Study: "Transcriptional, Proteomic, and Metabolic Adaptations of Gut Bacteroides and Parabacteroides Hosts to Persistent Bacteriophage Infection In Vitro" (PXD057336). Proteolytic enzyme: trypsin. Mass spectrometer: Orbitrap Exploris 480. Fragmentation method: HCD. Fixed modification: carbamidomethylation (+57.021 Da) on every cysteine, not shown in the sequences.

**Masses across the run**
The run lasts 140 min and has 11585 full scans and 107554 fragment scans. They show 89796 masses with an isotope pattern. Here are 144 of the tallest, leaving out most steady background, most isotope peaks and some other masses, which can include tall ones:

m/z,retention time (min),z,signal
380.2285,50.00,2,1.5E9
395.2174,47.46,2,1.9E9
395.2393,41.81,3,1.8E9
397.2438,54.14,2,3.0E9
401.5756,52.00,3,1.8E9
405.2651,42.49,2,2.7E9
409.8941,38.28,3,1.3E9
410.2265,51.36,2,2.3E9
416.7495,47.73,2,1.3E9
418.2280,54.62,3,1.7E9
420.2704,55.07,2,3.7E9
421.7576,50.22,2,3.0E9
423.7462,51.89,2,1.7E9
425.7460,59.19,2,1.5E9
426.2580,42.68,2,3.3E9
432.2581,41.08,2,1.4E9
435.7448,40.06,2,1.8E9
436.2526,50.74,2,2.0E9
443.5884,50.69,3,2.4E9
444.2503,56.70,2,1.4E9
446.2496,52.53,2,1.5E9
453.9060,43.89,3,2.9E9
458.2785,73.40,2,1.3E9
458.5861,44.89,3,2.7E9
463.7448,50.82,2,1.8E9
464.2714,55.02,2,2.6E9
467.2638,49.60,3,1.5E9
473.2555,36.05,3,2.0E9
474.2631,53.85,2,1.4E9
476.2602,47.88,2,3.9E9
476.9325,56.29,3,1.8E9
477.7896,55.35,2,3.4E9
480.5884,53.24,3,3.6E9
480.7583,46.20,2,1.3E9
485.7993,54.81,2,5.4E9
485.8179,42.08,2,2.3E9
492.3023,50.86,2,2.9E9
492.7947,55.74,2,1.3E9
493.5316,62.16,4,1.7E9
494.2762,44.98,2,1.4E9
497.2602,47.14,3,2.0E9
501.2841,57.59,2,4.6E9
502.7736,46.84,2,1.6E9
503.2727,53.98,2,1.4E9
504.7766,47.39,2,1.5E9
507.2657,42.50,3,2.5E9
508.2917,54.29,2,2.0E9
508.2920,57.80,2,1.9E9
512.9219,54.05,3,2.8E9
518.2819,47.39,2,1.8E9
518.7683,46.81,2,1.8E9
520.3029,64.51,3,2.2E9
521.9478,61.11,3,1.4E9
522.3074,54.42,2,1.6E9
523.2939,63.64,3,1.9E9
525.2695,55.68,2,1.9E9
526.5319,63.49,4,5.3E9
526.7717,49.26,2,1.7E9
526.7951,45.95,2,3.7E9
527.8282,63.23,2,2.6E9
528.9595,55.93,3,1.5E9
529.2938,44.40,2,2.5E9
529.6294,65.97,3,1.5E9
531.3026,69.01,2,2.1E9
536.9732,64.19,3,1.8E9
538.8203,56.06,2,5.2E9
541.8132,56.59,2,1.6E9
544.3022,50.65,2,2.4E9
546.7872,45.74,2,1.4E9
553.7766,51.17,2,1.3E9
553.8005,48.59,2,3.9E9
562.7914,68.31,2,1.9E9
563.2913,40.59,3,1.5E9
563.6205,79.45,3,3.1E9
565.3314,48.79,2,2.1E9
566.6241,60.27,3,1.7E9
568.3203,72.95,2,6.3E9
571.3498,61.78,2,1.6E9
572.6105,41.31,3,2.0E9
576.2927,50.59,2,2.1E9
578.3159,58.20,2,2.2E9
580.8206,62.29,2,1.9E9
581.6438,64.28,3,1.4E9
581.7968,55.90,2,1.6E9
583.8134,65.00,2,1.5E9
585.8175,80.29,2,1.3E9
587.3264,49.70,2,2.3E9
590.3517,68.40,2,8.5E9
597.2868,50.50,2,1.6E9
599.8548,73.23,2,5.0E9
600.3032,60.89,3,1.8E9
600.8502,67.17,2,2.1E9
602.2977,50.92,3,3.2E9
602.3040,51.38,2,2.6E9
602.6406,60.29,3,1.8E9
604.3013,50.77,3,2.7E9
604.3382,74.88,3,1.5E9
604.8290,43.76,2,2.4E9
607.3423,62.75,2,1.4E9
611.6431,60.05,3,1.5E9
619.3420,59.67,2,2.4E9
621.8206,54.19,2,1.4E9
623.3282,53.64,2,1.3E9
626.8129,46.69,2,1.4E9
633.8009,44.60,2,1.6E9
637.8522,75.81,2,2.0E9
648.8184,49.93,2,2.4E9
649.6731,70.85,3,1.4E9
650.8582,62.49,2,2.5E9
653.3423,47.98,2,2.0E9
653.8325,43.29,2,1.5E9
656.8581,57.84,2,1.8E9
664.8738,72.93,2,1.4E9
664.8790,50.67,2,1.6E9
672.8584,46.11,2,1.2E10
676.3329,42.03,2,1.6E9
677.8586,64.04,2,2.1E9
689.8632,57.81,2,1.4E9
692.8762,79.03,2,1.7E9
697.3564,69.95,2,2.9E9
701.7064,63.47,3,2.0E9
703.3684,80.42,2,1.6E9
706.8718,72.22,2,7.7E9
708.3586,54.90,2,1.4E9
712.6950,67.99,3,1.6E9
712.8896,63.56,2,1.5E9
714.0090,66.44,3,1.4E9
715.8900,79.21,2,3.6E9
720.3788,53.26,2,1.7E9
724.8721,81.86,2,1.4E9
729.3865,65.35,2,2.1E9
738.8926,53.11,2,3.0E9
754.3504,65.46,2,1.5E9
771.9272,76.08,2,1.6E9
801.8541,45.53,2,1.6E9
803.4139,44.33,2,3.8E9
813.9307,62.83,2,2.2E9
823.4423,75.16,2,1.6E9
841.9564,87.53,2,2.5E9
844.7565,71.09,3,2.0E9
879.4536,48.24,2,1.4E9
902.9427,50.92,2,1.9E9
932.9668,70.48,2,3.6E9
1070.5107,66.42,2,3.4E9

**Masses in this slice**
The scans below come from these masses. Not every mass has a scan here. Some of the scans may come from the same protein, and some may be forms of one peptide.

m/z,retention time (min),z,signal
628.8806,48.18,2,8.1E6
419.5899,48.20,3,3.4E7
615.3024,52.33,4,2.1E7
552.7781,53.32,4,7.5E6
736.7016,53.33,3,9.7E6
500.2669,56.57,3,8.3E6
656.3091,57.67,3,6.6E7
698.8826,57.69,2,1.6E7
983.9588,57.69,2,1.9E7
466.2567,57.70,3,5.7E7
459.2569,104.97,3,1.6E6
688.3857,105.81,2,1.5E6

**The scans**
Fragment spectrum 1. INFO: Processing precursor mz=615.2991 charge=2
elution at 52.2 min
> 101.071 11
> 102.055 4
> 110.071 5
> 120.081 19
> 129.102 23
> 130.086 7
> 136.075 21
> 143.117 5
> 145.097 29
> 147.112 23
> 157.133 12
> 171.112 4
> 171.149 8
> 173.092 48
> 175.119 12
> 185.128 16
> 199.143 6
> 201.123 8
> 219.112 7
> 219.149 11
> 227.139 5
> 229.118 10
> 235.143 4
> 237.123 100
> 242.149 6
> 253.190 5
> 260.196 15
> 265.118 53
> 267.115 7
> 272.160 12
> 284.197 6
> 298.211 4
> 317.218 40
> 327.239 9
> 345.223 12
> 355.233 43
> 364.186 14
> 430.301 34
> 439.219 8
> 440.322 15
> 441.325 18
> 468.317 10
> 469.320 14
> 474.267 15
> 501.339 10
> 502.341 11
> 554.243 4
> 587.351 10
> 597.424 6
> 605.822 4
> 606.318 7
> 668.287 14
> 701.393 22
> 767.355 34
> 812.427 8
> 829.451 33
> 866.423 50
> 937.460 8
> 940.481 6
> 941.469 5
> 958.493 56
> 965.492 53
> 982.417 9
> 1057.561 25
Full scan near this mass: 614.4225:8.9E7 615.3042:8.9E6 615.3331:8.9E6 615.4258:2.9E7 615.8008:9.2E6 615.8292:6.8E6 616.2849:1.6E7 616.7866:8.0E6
First choice: TYVVVNDYEK
How sure: 0.90
From: Dihydrofolate reductase (DWX27_14270, A0A412P7R9, Bacteroides intestinalis)
Assigned peaks: {"237.12": "a_2", "265.12": "b_2", "965.49": "y_8", "866.42": "y_7", "767.36": "y_6", "129.10": "y_1-H2O", "147.11": "y_1", "136.08": "Y immonium", "668.29": "y_5", "364.19": "b_3", "439.22": "y_3", "130.09": "y_1-NH3", "554.24": "y_4", "102.06": "E immonium", "298.21": "int(VVV)"}
Another precursor seems to contribute: TAVEQNIEGLR [z=2] - b_2 173.09, y_1 175.12, b_3 272.16, y_3 345.22, y_4 474.27, y_5 587.35, y_6 701.39, y_7 829.45, y_8 958.49, y_9 1057.56

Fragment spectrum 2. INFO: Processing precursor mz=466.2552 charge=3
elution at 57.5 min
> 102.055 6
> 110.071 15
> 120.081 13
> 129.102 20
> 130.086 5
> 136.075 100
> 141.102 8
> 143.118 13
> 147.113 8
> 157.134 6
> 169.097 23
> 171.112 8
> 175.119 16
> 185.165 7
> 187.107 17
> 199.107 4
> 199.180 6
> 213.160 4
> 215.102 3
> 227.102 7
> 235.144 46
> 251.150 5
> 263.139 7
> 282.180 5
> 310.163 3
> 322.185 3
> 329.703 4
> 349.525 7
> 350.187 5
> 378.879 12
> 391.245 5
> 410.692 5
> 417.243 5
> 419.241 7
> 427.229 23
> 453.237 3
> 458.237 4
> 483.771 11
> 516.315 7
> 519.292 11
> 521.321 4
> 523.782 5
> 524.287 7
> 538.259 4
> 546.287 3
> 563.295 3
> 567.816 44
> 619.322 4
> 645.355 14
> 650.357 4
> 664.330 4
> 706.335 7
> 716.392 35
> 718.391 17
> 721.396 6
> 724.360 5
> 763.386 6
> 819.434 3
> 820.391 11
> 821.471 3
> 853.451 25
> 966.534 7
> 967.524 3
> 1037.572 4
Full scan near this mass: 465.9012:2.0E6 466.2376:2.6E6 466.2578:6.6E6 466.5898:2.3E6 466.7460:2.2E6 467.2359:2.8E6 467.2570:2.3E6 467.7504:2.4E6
First choice: VYPALHAEVLER
How sure: 0.99
From: Dihydrofolate reductase (DWX27_14270, A0A412P7R9, Bacteroides intestinalis)
Assigned peaks: {"136.08": "Y immonium", "235.14": "a_2", "567.82": "y_10(2+)", "716.39": "y_6", "853.45": "y_7", "427.23": "y_7(2+)", "169.10": "int(PA)", "175.12": "y_1", "110.07": "H immonium", "645.36": "y_5", "378.88": "y_10(3+)", "483.77": "y_8(2+)", "519.29": "y_9(2+)", "141.10": "int(PA-CO)", "966.53": "y_8", "516.32": "y_4", "263.14": "b_2", "185.17": "int(VL-CO)", "419.24": "int(PALH)", "102.06": "E immonium", "417.24": "y_3", "282.18": "int(PAL)", "251.15": "int(LH)", "350.19": "y_6-NH3(2+)", "619.32": "int(PALHAE)", "213.16": "int(VL)", "1037.57": "y_9", "322.19": "int(ALH)"}

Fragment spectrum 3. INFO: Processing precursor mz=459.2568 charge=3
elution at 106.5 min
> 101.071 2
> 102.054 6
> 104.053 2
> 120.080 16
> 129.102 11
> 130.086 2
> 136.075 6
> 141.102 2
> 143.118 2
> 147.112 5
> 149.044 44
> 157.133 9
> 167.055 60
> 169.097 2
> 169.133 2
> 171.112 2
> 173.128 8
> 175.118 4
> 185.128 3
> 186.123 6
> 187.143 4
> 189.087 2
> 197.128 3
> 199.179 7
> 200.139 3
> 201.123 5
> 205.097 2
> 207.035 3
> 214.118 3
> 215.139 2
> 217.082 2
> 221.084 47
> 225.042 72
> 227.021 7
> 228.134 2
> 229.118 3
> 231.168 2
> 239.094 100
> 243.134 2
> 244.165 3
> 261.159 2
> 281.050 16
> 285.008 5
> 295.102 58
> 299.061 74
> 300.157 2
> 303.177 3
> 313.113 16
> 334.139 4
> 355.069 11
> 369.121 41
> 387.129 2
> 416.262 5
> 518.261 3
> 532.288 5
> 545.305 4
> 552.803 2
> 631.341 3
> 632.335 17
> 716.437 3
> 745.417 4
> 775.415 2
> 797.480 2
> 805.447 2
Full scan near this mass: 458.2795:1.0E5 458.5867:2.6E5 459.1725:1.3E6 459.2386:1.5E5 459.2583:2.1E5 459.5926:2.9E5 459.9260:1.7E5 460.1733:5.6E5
First choice: ALFGELLSEIQR
How sure: 0.90
From: Dihydrofolate reductase (DWX27_14270, A0A412P7R9, Bacteroides intestinalis)
Assigned peaks: {"632.34": "y_5", "120.08": "F immonium", "157.13": "a_2", "102.05": "E immonium", "416.26": "y_3", "745.42": "y_6", "175.12": "y_1", "545.31": "y_4", "303.18": "y_2", "631.34": "b_6", "185.13": "b_2", "518.26": "b_5", "101.07": "Q immonium"}

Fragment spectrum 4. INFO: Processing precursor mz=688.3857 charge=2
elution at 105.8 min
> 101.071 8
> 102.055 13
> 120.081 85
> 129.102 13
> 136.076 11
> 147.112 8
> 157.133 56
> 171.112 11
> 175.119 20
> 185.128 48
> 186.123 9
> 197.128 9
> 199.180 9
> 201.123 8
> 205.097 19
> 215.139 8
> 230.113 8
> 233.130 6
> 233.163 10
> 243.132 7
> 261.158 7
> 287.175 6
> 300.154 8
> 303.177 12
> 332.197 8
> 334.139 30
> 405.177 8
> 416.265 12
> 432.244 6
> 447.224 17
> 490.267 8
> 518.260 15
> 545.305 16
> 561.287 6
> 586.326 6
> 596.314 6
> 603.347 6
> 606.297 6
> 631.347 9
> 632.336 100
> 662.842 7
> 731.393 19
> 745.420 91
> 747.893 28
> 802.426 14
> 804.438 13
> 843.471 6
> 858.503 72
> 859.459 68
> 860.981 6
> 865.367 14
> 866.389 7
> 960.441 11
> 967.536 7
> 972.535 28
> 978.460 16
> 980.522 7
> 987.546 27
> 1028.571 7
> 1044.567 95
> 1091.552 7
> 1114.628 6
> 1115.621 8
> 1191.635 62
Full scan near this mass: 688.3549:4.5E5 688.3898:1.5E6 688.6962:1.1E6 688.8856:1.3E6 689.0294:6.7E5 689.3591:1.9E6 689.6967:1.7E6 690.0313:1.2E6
The same neutral mass as scan 3, at another charge. The peaks in common include that scan's b_5, b_6, y_1, y_2, y_3, y_4, y_5 and y_6.
First choice: ALFGELLSEIQR
How sure: 0.99
From: Dihydrofolate reductase (DWX27_14270, A0A412P7R9, Bacteroides intestinalis)
Assigned peaks: {"632.34": "y_5", "1044.57": "y_9", "745.42": "y_6", "120.08": "F immonium", "858.50": "y_7", "1191.64": "y_10", "157.13": "a_2", "185.13": "b_2", "334.14": "int(FGE)", "987.55": "y_8", "175.12": "y_1", "205.10": "int(FG)", "447.22": "int(LFGE)", "545.31": "y_4", "518.26": "b_5", "102.06": "E immonium", "416.27": "y_3", "303.18": "y_2", "233.16": "int(LF-CO)", "631.35": "b_6", "332.20": "b_3", "300.15": "int(GEL)", "490.27": "a_5", "201.12": "int(LS)", "101.07": "Q immonium", "215.14": "int(EL-CO)", "243.13": "int(EL)", "261.16": "int(LF)", "603.35": "a_6"}
Another precursor seems to contribute: TQSAFSEGGLIIGAGLEDLGK [z=3] - y_1 147.11, b_2 230.11, y_4 432.24, y_5 561.29, y_7 731.39, y_8 802.43, b_9 865.37, y_10 972.54

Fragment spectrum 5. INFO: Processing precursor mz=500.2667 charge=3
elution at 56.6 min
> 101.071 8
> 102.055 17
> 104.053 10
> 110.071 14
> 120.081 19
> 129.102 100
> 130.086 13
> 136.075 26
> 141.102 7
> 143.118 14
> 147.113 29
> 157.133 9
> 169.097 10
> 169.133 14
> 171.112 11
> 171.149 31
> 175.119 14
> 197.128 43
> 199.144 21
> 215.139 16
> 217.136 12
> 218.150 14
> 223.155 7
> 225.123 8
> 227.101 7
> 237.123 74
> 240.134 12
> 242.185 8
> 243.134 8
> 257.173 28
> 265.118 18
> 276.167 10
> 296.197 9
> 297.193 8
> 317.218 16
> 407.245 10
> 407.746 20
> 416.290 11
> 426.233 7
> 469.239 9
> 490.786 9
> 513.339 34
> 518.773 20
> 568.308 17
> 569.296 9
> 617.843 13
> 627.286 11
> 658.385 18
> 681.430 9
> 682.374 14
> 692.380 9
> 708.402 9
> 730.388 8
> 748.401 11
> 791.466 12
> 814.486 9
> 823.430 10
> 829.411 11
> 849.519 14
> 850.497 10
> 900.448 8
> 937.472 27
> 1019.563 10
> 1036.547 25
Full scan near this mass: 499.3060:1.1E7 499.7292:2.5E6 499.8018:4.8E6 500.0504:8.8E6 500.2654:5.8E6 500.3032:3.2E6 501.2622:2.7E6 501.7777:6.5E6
Against scan 1, the neutral mass is about 269.19 Da heavier. Shared peaks include scan 1's b_2. Shifted by that mass: that scan's y_3 to 708.40 (y_5 here), y_4 to 823.43 (y_6 here), y_5 to 937.47 (y_7 here), y_6 to 1036.55 (y_8 here).
First choice: TYVVVNDYEKLR
How sure: 0.99
From: Dihydrofolate reductase (DWX27_14270, A0A412P7R9, Bacteroides intestinalis)
Assigned peaks: {"237.12": "a_2", "937.47": "y_7", "136.08": "Y immonium", "1036.55": "y_8", "518.77": "y_8(2+)", "265.12": "b_2", "568.31": "y_9(2+)", "102.06": "E immonium", "175.12": "y_1", "617.84": "y_10(2+)", "823.43": "y_6", "469.24": "y_7(2+)", "708.40": "y_5"}

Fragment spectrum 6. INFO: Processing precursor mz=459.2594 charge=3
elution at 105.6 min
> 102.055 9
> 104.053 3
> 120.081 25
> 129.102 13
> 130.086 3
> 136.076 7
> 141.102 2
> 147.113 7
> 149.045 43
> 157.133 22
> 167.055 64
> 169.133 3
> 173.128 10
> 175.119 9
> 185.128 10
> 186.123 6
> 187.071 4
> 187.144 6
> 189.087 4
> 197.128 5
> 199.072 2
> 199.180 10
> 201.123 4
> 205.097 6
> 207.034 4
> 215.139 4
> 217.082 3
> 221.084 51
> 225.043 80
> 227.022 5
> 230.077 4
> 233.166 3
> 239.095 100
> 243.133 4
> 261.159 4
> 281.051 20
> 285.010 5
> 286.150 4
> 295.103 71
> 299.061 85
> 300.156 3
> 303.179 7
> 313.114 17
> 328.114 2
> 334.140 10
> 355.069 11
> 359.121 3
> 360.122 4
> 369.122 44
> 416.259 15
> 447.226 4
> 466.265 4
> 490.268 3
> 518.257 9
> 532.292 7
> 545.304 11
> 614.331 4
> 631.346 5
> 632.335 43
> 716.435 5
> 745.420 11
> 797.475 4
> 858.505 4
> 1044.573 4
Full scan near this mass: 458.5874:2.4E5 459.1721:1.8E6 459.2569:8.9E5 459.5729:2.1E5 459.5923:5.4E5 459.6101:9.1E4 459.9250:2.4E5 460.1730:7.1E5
The same neutral mass as scan 4, in a different charge state and at about the same time. Shared peaks include that scan's y_1, y_2, y_3, y_4, y_5, y_6, y_7 and y_9.
First choice: ALFGELLSEIQR
How sure: 0.99
From: Dihydrofolate reductase (DWX27_14270, A0A412P7R9, Bacteroides intestinalis)
Assigned peaks: {"632.34": "y_5", "120.08": "F immonium", "157.13": "a_2", "416.26": "y_3", "545.30": "y_4", "745.42": "y_6", "185.13": "b_2", "518.26": "b_5", "102.06": "E immonium", "175.12": "y_1", "303.18": "y_2", "631.35": "b_6", "858.51": "y_7", "614.33": "y_5-H2O", "1044.57": "y_9", "286.15": "y_2-NH3", "490.27": "a_5"}

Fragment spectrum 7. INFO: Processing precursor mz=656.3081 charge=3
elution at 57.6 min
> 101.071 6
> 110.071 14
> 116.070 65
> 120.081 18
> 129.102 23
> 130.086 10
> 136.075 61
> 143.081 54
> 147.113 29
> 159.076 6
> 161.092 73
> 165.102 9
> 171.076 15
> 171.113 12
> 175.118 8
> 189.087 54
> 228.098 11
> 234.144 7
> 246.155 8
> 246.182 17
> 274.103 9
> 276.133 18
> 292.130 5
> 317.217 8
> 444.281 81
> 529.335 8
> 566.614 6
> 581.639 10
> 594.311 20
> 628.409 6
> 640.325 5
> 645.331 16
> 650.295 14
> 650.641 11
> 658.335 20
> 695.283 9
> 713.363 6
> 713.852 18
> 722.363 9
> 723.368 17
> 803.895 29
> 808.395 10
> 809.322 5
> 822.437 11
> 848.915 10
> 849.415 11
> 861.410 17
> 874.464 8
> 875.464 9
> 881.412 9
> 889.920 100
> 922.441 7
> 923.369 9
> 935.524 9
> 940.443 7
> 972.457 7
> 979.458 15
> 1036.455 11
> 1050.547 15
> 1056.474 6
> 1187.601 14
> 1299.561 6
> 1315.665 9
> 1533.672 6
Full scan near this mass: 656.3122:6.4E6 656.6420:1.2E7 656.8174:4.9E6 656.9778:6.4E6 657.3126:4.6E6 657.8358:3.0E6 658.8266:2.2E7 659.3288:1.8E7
First choice: STGDYQGAHDLVENYAVK
How sure: 0.99
From: Dihydrofolate reductase (DWX27_14270, A0A412P7R9, Bacteroides intestinalis)
Assigned peaks: {"889.92": "y_16(2+)", "161.09": "a_2", "136.08": "Y immonium", "189.09": "b_2", "147.11": "y_1", "803.90": "y_14(2+)", "129.10": "y_1-H2O", "658.34": "y_12(2+)", "594.31": "y_10(2+)", "713.85": "y_13-NH3(2+)", "861.41": "y_15(2+)", "246.18": "y_2", "723.37": "y_6", "1050.55": "y_9", "171.08": "b_2-H2O", "110.07": "H immonium", "1187.60": "y_10", "650.64": "prec-NH3(3+)", "822.44": "y_7", "228.10": "b_3-H2O", "130.09": "y_1-NH3", "881.41": "y_16-NH3(2+)", "1315.67": "y_12", "722.36": "y_13(2+)", "274.10": "int(TGD)", "935.52": "y_8", "317.22": "y_3", "940.44": "y_17(2+)", "713.36": "y_13-H2O(2+)", "101.07": "Q immonium", "159.08": "int(TG)", "292.13": "int(YQ)"}
Another precursor seems to contribute: LGYGNYGNLDAR [z=2] - b_2 171.11, y_1 175.12, y_2 246.16, y_6 645.33, y_7 808.40, y_8 922.44, y_9 979.46

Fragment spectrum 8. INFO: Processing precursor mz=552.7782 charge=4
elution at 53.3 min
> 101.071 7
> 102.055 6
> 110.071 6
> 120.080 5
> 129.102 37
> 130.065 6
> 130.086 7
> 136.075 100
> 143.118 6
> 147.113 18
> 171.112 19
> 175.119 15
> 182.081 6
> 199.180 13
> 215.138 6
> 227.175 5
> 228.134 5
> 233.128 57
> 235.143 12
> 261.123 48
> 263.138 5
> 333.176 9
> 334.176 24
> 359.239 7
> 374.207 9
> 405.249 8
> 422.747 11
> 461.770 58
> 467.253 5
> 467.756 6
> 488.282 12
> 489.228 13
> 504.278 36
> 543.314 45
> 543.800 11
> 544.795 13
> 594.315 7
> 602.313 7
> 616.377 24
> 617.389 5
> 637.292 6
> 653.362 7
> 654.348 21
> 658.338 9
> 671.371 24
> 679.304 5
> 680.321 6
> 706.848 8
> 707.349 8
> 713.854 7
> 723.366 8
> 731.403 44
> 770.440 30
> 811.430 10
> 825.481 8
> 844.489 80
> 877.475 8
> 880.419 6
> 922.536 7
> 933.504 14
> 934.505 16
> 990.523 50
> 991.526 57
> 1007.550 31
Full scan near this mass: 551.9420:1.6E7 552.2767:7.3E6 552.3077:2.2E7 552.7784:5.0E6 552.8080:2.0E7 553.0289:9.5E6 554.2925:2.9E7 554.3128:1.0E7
Compared with scan 7, the neutral mass is about 241.18 Da heavier. Shared peaks include that scan's y_1, y_6 and y_12(2+).
First choice: IKSTGDYQGAHDLVENYAVK
How sure: 0.90
From: Dihydrofolate reductase (DWX27_14270, A0A412P7R9, Bacteroides intestinalis)
Assigned peaks: {"136.08": "Y immonium", "129.10": "y_1-H2O", "147.11": "y_1", "235.14": "b_5-H2O(2+)", "658.34": "y_12(2+)", "723.37": "y_6", "713.85": "y_13-NH3(2+)", "101.07": "Q immonium", "602.31": "b_6", "130.09": "y_1-NH3", "637.29": "b_12(2+)", "102.06": "E immonium", "110.07": "H immonium"}
Another precursor seems to contribute: IGYVQPIGEK [z=2] - b_2 171.11, y_3 333.18, b_3 334.18, y_5 543.31, y_6 671.37, y_7 770.44, y_8 933.50, y_9 990.52

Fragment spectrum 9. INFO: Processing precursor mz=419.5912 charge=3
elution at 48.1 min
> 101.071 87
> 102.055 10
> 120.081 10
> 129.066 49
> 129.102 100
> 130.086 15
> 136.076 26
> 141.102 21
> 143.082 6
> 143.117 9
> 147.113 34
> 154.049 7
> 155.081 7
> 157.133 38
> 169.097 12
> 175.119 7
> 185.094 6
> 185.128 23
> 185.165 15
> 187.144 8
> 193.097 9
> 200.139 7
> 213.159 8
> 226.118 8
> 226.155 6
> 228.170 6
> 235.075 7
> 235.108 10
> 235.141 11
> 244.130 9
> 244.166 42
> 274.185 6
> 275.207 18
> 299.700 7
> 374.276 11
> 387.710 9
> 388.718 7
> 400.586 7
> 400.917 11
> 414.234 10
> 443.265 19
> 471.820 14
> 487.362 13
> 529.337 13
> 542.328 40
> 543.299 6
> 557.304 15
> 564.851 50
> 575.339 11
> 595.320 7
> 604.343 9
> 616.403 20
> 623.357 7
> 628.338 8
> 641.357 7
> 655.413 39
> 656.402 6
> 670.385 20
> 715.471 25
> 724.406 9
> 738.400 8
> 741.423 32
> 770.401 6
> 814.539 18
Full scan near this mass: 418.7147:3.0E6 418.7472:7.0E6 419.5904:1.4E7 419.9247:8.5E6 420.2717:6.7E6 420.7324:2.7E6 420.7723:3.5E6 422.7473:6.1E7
First choice: GAADKVVELVKK
How sure: 0.99
From: Dihydrofolate reductase (DWX27_14270, A0A412P7R9, Bacteroides intestinalis)
Assigned peaks: {"129.10": "y_1-H2O", "101.07": "a_2", "564.85": "y_10(2+)", "129.07": "b_2", "147.11": "y_1", "715.47": "y_6", "616.40": "y_5", "275.21": "y_2", "814.54": "y_7", "130.09": "y_1-NH3", "471.82": "y_8(2+)", "487.36": "y_4", "529.34": "y_9(2+)", "374.28": "y_3", "102.06": "E immonium", "414.23": "int(ADKV)", "299.70": "y_5-H2O(2+)", "400.59": "y_11(3+)", "641.36": "b_7", "770.40": "b_8"}

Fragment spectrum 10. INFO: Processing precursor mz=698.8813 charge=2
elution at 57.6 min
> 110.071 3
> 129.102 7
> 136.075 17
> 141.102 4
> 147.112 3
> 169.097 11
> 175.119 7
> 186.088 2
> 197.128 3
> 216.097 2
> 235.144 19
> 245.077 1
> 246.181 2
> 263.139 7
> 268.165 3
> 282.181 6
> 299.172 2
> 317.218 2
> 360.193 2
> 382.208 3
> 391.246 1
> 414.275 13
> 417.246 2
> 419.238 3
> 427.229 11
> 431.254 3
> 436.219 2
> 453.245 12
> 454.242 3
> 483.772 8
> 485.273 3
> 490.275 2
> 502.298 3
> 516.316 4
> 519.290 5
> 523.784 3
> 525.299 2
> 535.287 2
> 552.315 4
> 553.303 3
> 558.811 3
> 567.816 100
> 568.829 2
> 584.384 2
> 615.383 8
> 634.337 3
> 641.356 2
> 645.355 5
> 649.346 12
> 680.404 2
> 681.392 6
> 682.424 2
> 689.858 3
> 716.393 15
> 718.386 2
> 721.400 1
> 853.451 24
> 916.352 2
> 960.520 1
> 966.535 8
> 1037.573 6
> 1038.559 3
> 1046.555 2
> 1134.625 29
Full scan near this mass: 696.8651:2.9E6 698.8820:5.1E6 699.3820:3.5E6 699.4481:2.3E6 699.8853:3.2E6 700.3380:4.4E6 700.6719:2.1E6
Same neutral mass as scan 2, at another charge and at about the same time. Recurring here: scan 2's y_6, y_7, y_7(2+), y_8, y_8(2+), y_9, y_9(2+) and y_10(2+).
First choice: VYPALHAEVLER
How sure: 0.99
From: Dihydrofolate reductase (DWX27_14270, A0A412P7R9, Bacteroides intestinalis)
Assigned peaks: {"567.82": "y_10(2+)", "1134.63": "y_10", "853.45": "y_7", "235.14": "a_2", "136.08": "Y immonium", "716.39": "y_6", "649.35": "y_11(2+)", "169.10": "int(PA)", "427.23": "y_7(2+)", "483.77": "y_8(2+)", "966.54": "y_8", "175.12": "y_1", "263.14": "b_2", "282.18": "int(PAL)", "1037.57": "y_9", "519.29": "y_9(2+)", "645.36": "y_5", "516.32": "y_4", "141.10": "int(PA-CO)", "110.07": "H immonium", "419.24": "int(PALH)", "558.81": "y_10-H2O(2+)", "360.19": "b_3", "417.25": "y_3", "490.28": "int(PALHA)"}

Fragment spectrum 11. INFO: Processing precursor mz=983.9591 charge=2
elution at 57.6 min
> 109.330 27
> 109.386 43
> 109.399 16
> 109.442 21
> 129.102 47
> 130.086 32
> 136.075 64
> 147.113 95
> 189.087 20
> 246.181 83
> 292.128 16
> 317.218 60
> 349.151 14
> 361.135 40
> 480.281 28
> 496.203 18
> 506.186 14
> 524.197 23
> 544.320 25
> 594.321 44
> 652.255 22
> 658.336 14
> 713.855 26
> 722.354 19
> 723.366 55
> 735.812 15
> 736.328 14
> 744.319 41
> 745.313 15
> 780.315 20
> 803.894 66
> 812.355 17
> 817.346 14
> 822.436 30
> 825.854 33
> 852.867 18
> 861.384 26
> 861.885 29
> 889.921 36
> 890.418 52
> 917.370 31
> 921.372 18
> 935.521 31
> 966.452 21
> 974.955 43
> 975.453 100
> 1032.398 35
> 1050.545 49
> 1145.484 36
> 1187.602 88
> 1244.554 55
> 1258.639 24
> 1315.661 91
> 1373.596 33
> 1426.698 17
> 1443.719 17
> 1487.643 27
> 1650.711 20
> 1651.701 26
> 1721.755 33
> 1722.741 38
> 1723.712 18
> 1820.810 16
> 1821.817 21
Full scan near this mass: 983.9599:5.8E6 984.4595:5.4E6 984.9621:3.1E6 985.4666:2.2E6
Same neutral mass as scan 7, in a different charge state and at about the same time. The peaks in common include that scan's y_7, y_8, y_9, y_10, y_12, y_12(2+), y_14(2+) and y_16(2+).
First choice: STGDYQGAHDLVENYAVK
How sure: 0.99
From: Dihydrofolate reductase (DWX27_14270, A0A412P7R9, Bacteroides intestinalis)
Assigned peaks: {"975.45": "prec-NH3(2+)", "147.11": "y_1", "1315.66": "y_12", "1187.60": "y_10", "246.18": "y_2", "803.89": "y_14(2+)", "136.08": "Y immonium", "317.22": "y_3", "723.37": "y_6", "1244.55": "b_12", "890.42": "y_16(2+) 13C", "1050.55": "y_9", "129.10": "y_1-H2O", "594.32": "y_5", "974.96": "prec-H2O(2+)", "744.32": "b_14(2+)", "361.14": "b_4", "889.92": "y_16(2+)", "1145.48": "b_11", "1032.40": "b_10", "1373.60": "b_13", "825.85": "b_15(2+)", "130.09": "y_1-NH3", "917.37": "b_9", "935.52": "y_8", "822.44": "y_7", "480.28": "y_4", "1487.64": "b_14", "713.86": "y_13-NH3(2+)", "1651.70": "b_15 13C", "1258.64": "y_11", "524.20": "b_5", "652.26": "b_6", "1821.82": "b_17 13C", "189.09": "b_2", "1650.71": "b_15", "780.32": "b_8", "496.20": "a_5", "852.87": "b_16-NH3(2+)", "1443.72": "y_13", "1426.70": "y_13-NH3", "1820.81": "b_17", "292.13": "int(YQ)", "735.81": "b_14-NH3(2+)", "658.34": "y_12(2+)", "817.35": "b_15-NH3(2+)", "349.15": "int(YQG)", "506.19": "b_5-H2O"}

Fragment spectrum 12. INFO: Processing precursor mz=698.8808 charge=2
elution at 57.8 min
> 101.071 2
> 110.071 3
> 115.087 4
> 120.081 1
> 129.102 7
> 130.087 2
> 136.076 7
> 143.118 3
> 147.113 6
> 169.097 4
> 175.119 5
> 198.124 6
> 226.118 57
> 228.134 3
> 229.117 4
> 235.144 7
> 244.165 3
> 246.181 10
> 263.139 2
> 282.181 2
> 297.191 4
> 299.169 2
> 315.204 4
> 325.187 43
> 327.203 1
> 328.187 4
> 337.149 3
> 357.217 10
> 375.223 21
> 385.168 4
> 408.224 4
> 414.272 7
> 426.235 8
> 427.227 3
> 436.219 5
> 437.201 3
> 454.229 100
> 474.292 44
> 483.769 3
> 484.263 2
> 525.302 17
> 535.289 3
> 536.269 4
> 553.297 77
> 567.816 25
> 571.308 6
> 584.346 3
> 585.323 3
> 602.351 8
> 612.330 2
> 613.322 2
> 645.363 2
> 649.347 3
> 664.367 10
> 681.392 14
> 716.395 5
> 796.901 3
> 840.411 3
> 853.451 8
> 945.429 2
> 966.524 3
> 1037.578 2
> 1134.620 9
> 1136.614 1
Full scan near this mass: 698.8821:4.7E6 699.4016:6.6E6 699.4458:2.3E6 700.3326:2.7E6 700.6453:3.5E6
The same precursor as scan 10 and at about the same time. Recurring here: that scan's y_7, y_7(2+), y_8, y_8(2+), y_9, y_10, y_10(2+) and y_11(2+).
First choice: VYPALHAEVLER
How sure: 0.90
From: Dihydrofolate reductase (DWX27_14270, A0A412P7R9, Bacteroides intestinalis)
Assigned peaks: {"567.82": "y_10(2+)", "1134.62": "y_10", "853.45": "y_7", "136.08": "Y immonium", "235.14": "a_2", "716.40": "y_6", "175.12": "y_1", "427.23": "y_7(2+)", "649.35": "y_11(2+)", "483.77": "y_8(2+)", "966.52": "y_8", "110.07": "H immonium", "263.14": "b_2", "1037.58": "y_9", "645.36": "y_5"}

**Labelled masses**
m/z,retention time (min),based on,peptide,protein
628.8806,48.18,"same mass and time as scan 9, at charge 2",GAADKVVELVKK,Dihydrofolate reductase (A0A412P7R9)
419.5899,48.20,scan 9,GAADKVVELVKK,Dihydrofolate reductase (A0A412P7R9)
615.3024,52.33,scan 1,TYVVVNDYEK,Dihydrofolate reductase (A0A412P7R9)
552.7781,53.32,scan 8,IKSTGDYQGAHDLVENYAVK,Dihydrofolate reductase (A0A412P7R9)
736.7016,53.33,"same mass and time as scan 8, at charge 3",IKSTGDYQGAHDLVENYAVK,Dihydrofolate reductase (A0A412P7R9)
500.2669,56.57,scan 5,TYVVVNDYEKLR,Dihydrofolate reductase (A0A412P7R9)
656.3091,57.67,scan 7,STGDYQGAHDLVENYAVK,Dihydrofolate reductase (A0A412P7R9)
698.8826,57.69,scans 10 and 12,VYPALHAEVLER,Dihydrofolate reductase (A0A412P7R9)
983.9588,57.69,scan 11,STGDYQGAHDLVENYAVK,Dihydrofolate reductase (A0A412P7R9)
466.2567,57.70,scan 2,VYPALHAEVLER,Dihydrofolate reductase (A0A412P7R9)
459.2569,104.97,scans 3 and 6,ALFGELLSEIQR,Dihydrofolate reductase (A0A412P7R9)
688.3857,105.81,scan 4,ALFGELLSEIQR,Dihydrofolate reductase (A0A412P7R9)

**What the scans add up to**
- Scans 1, 2, 3, 4, 5, 6, 7, 8, 9, 10, 11 and 12: 7 peptides of Dihydrofolate reductase (DWX27_14270, A0A412P7R9, Bacteroides intestinalis). These scans cover residues 554-565 and 569-624 of its 681 residues.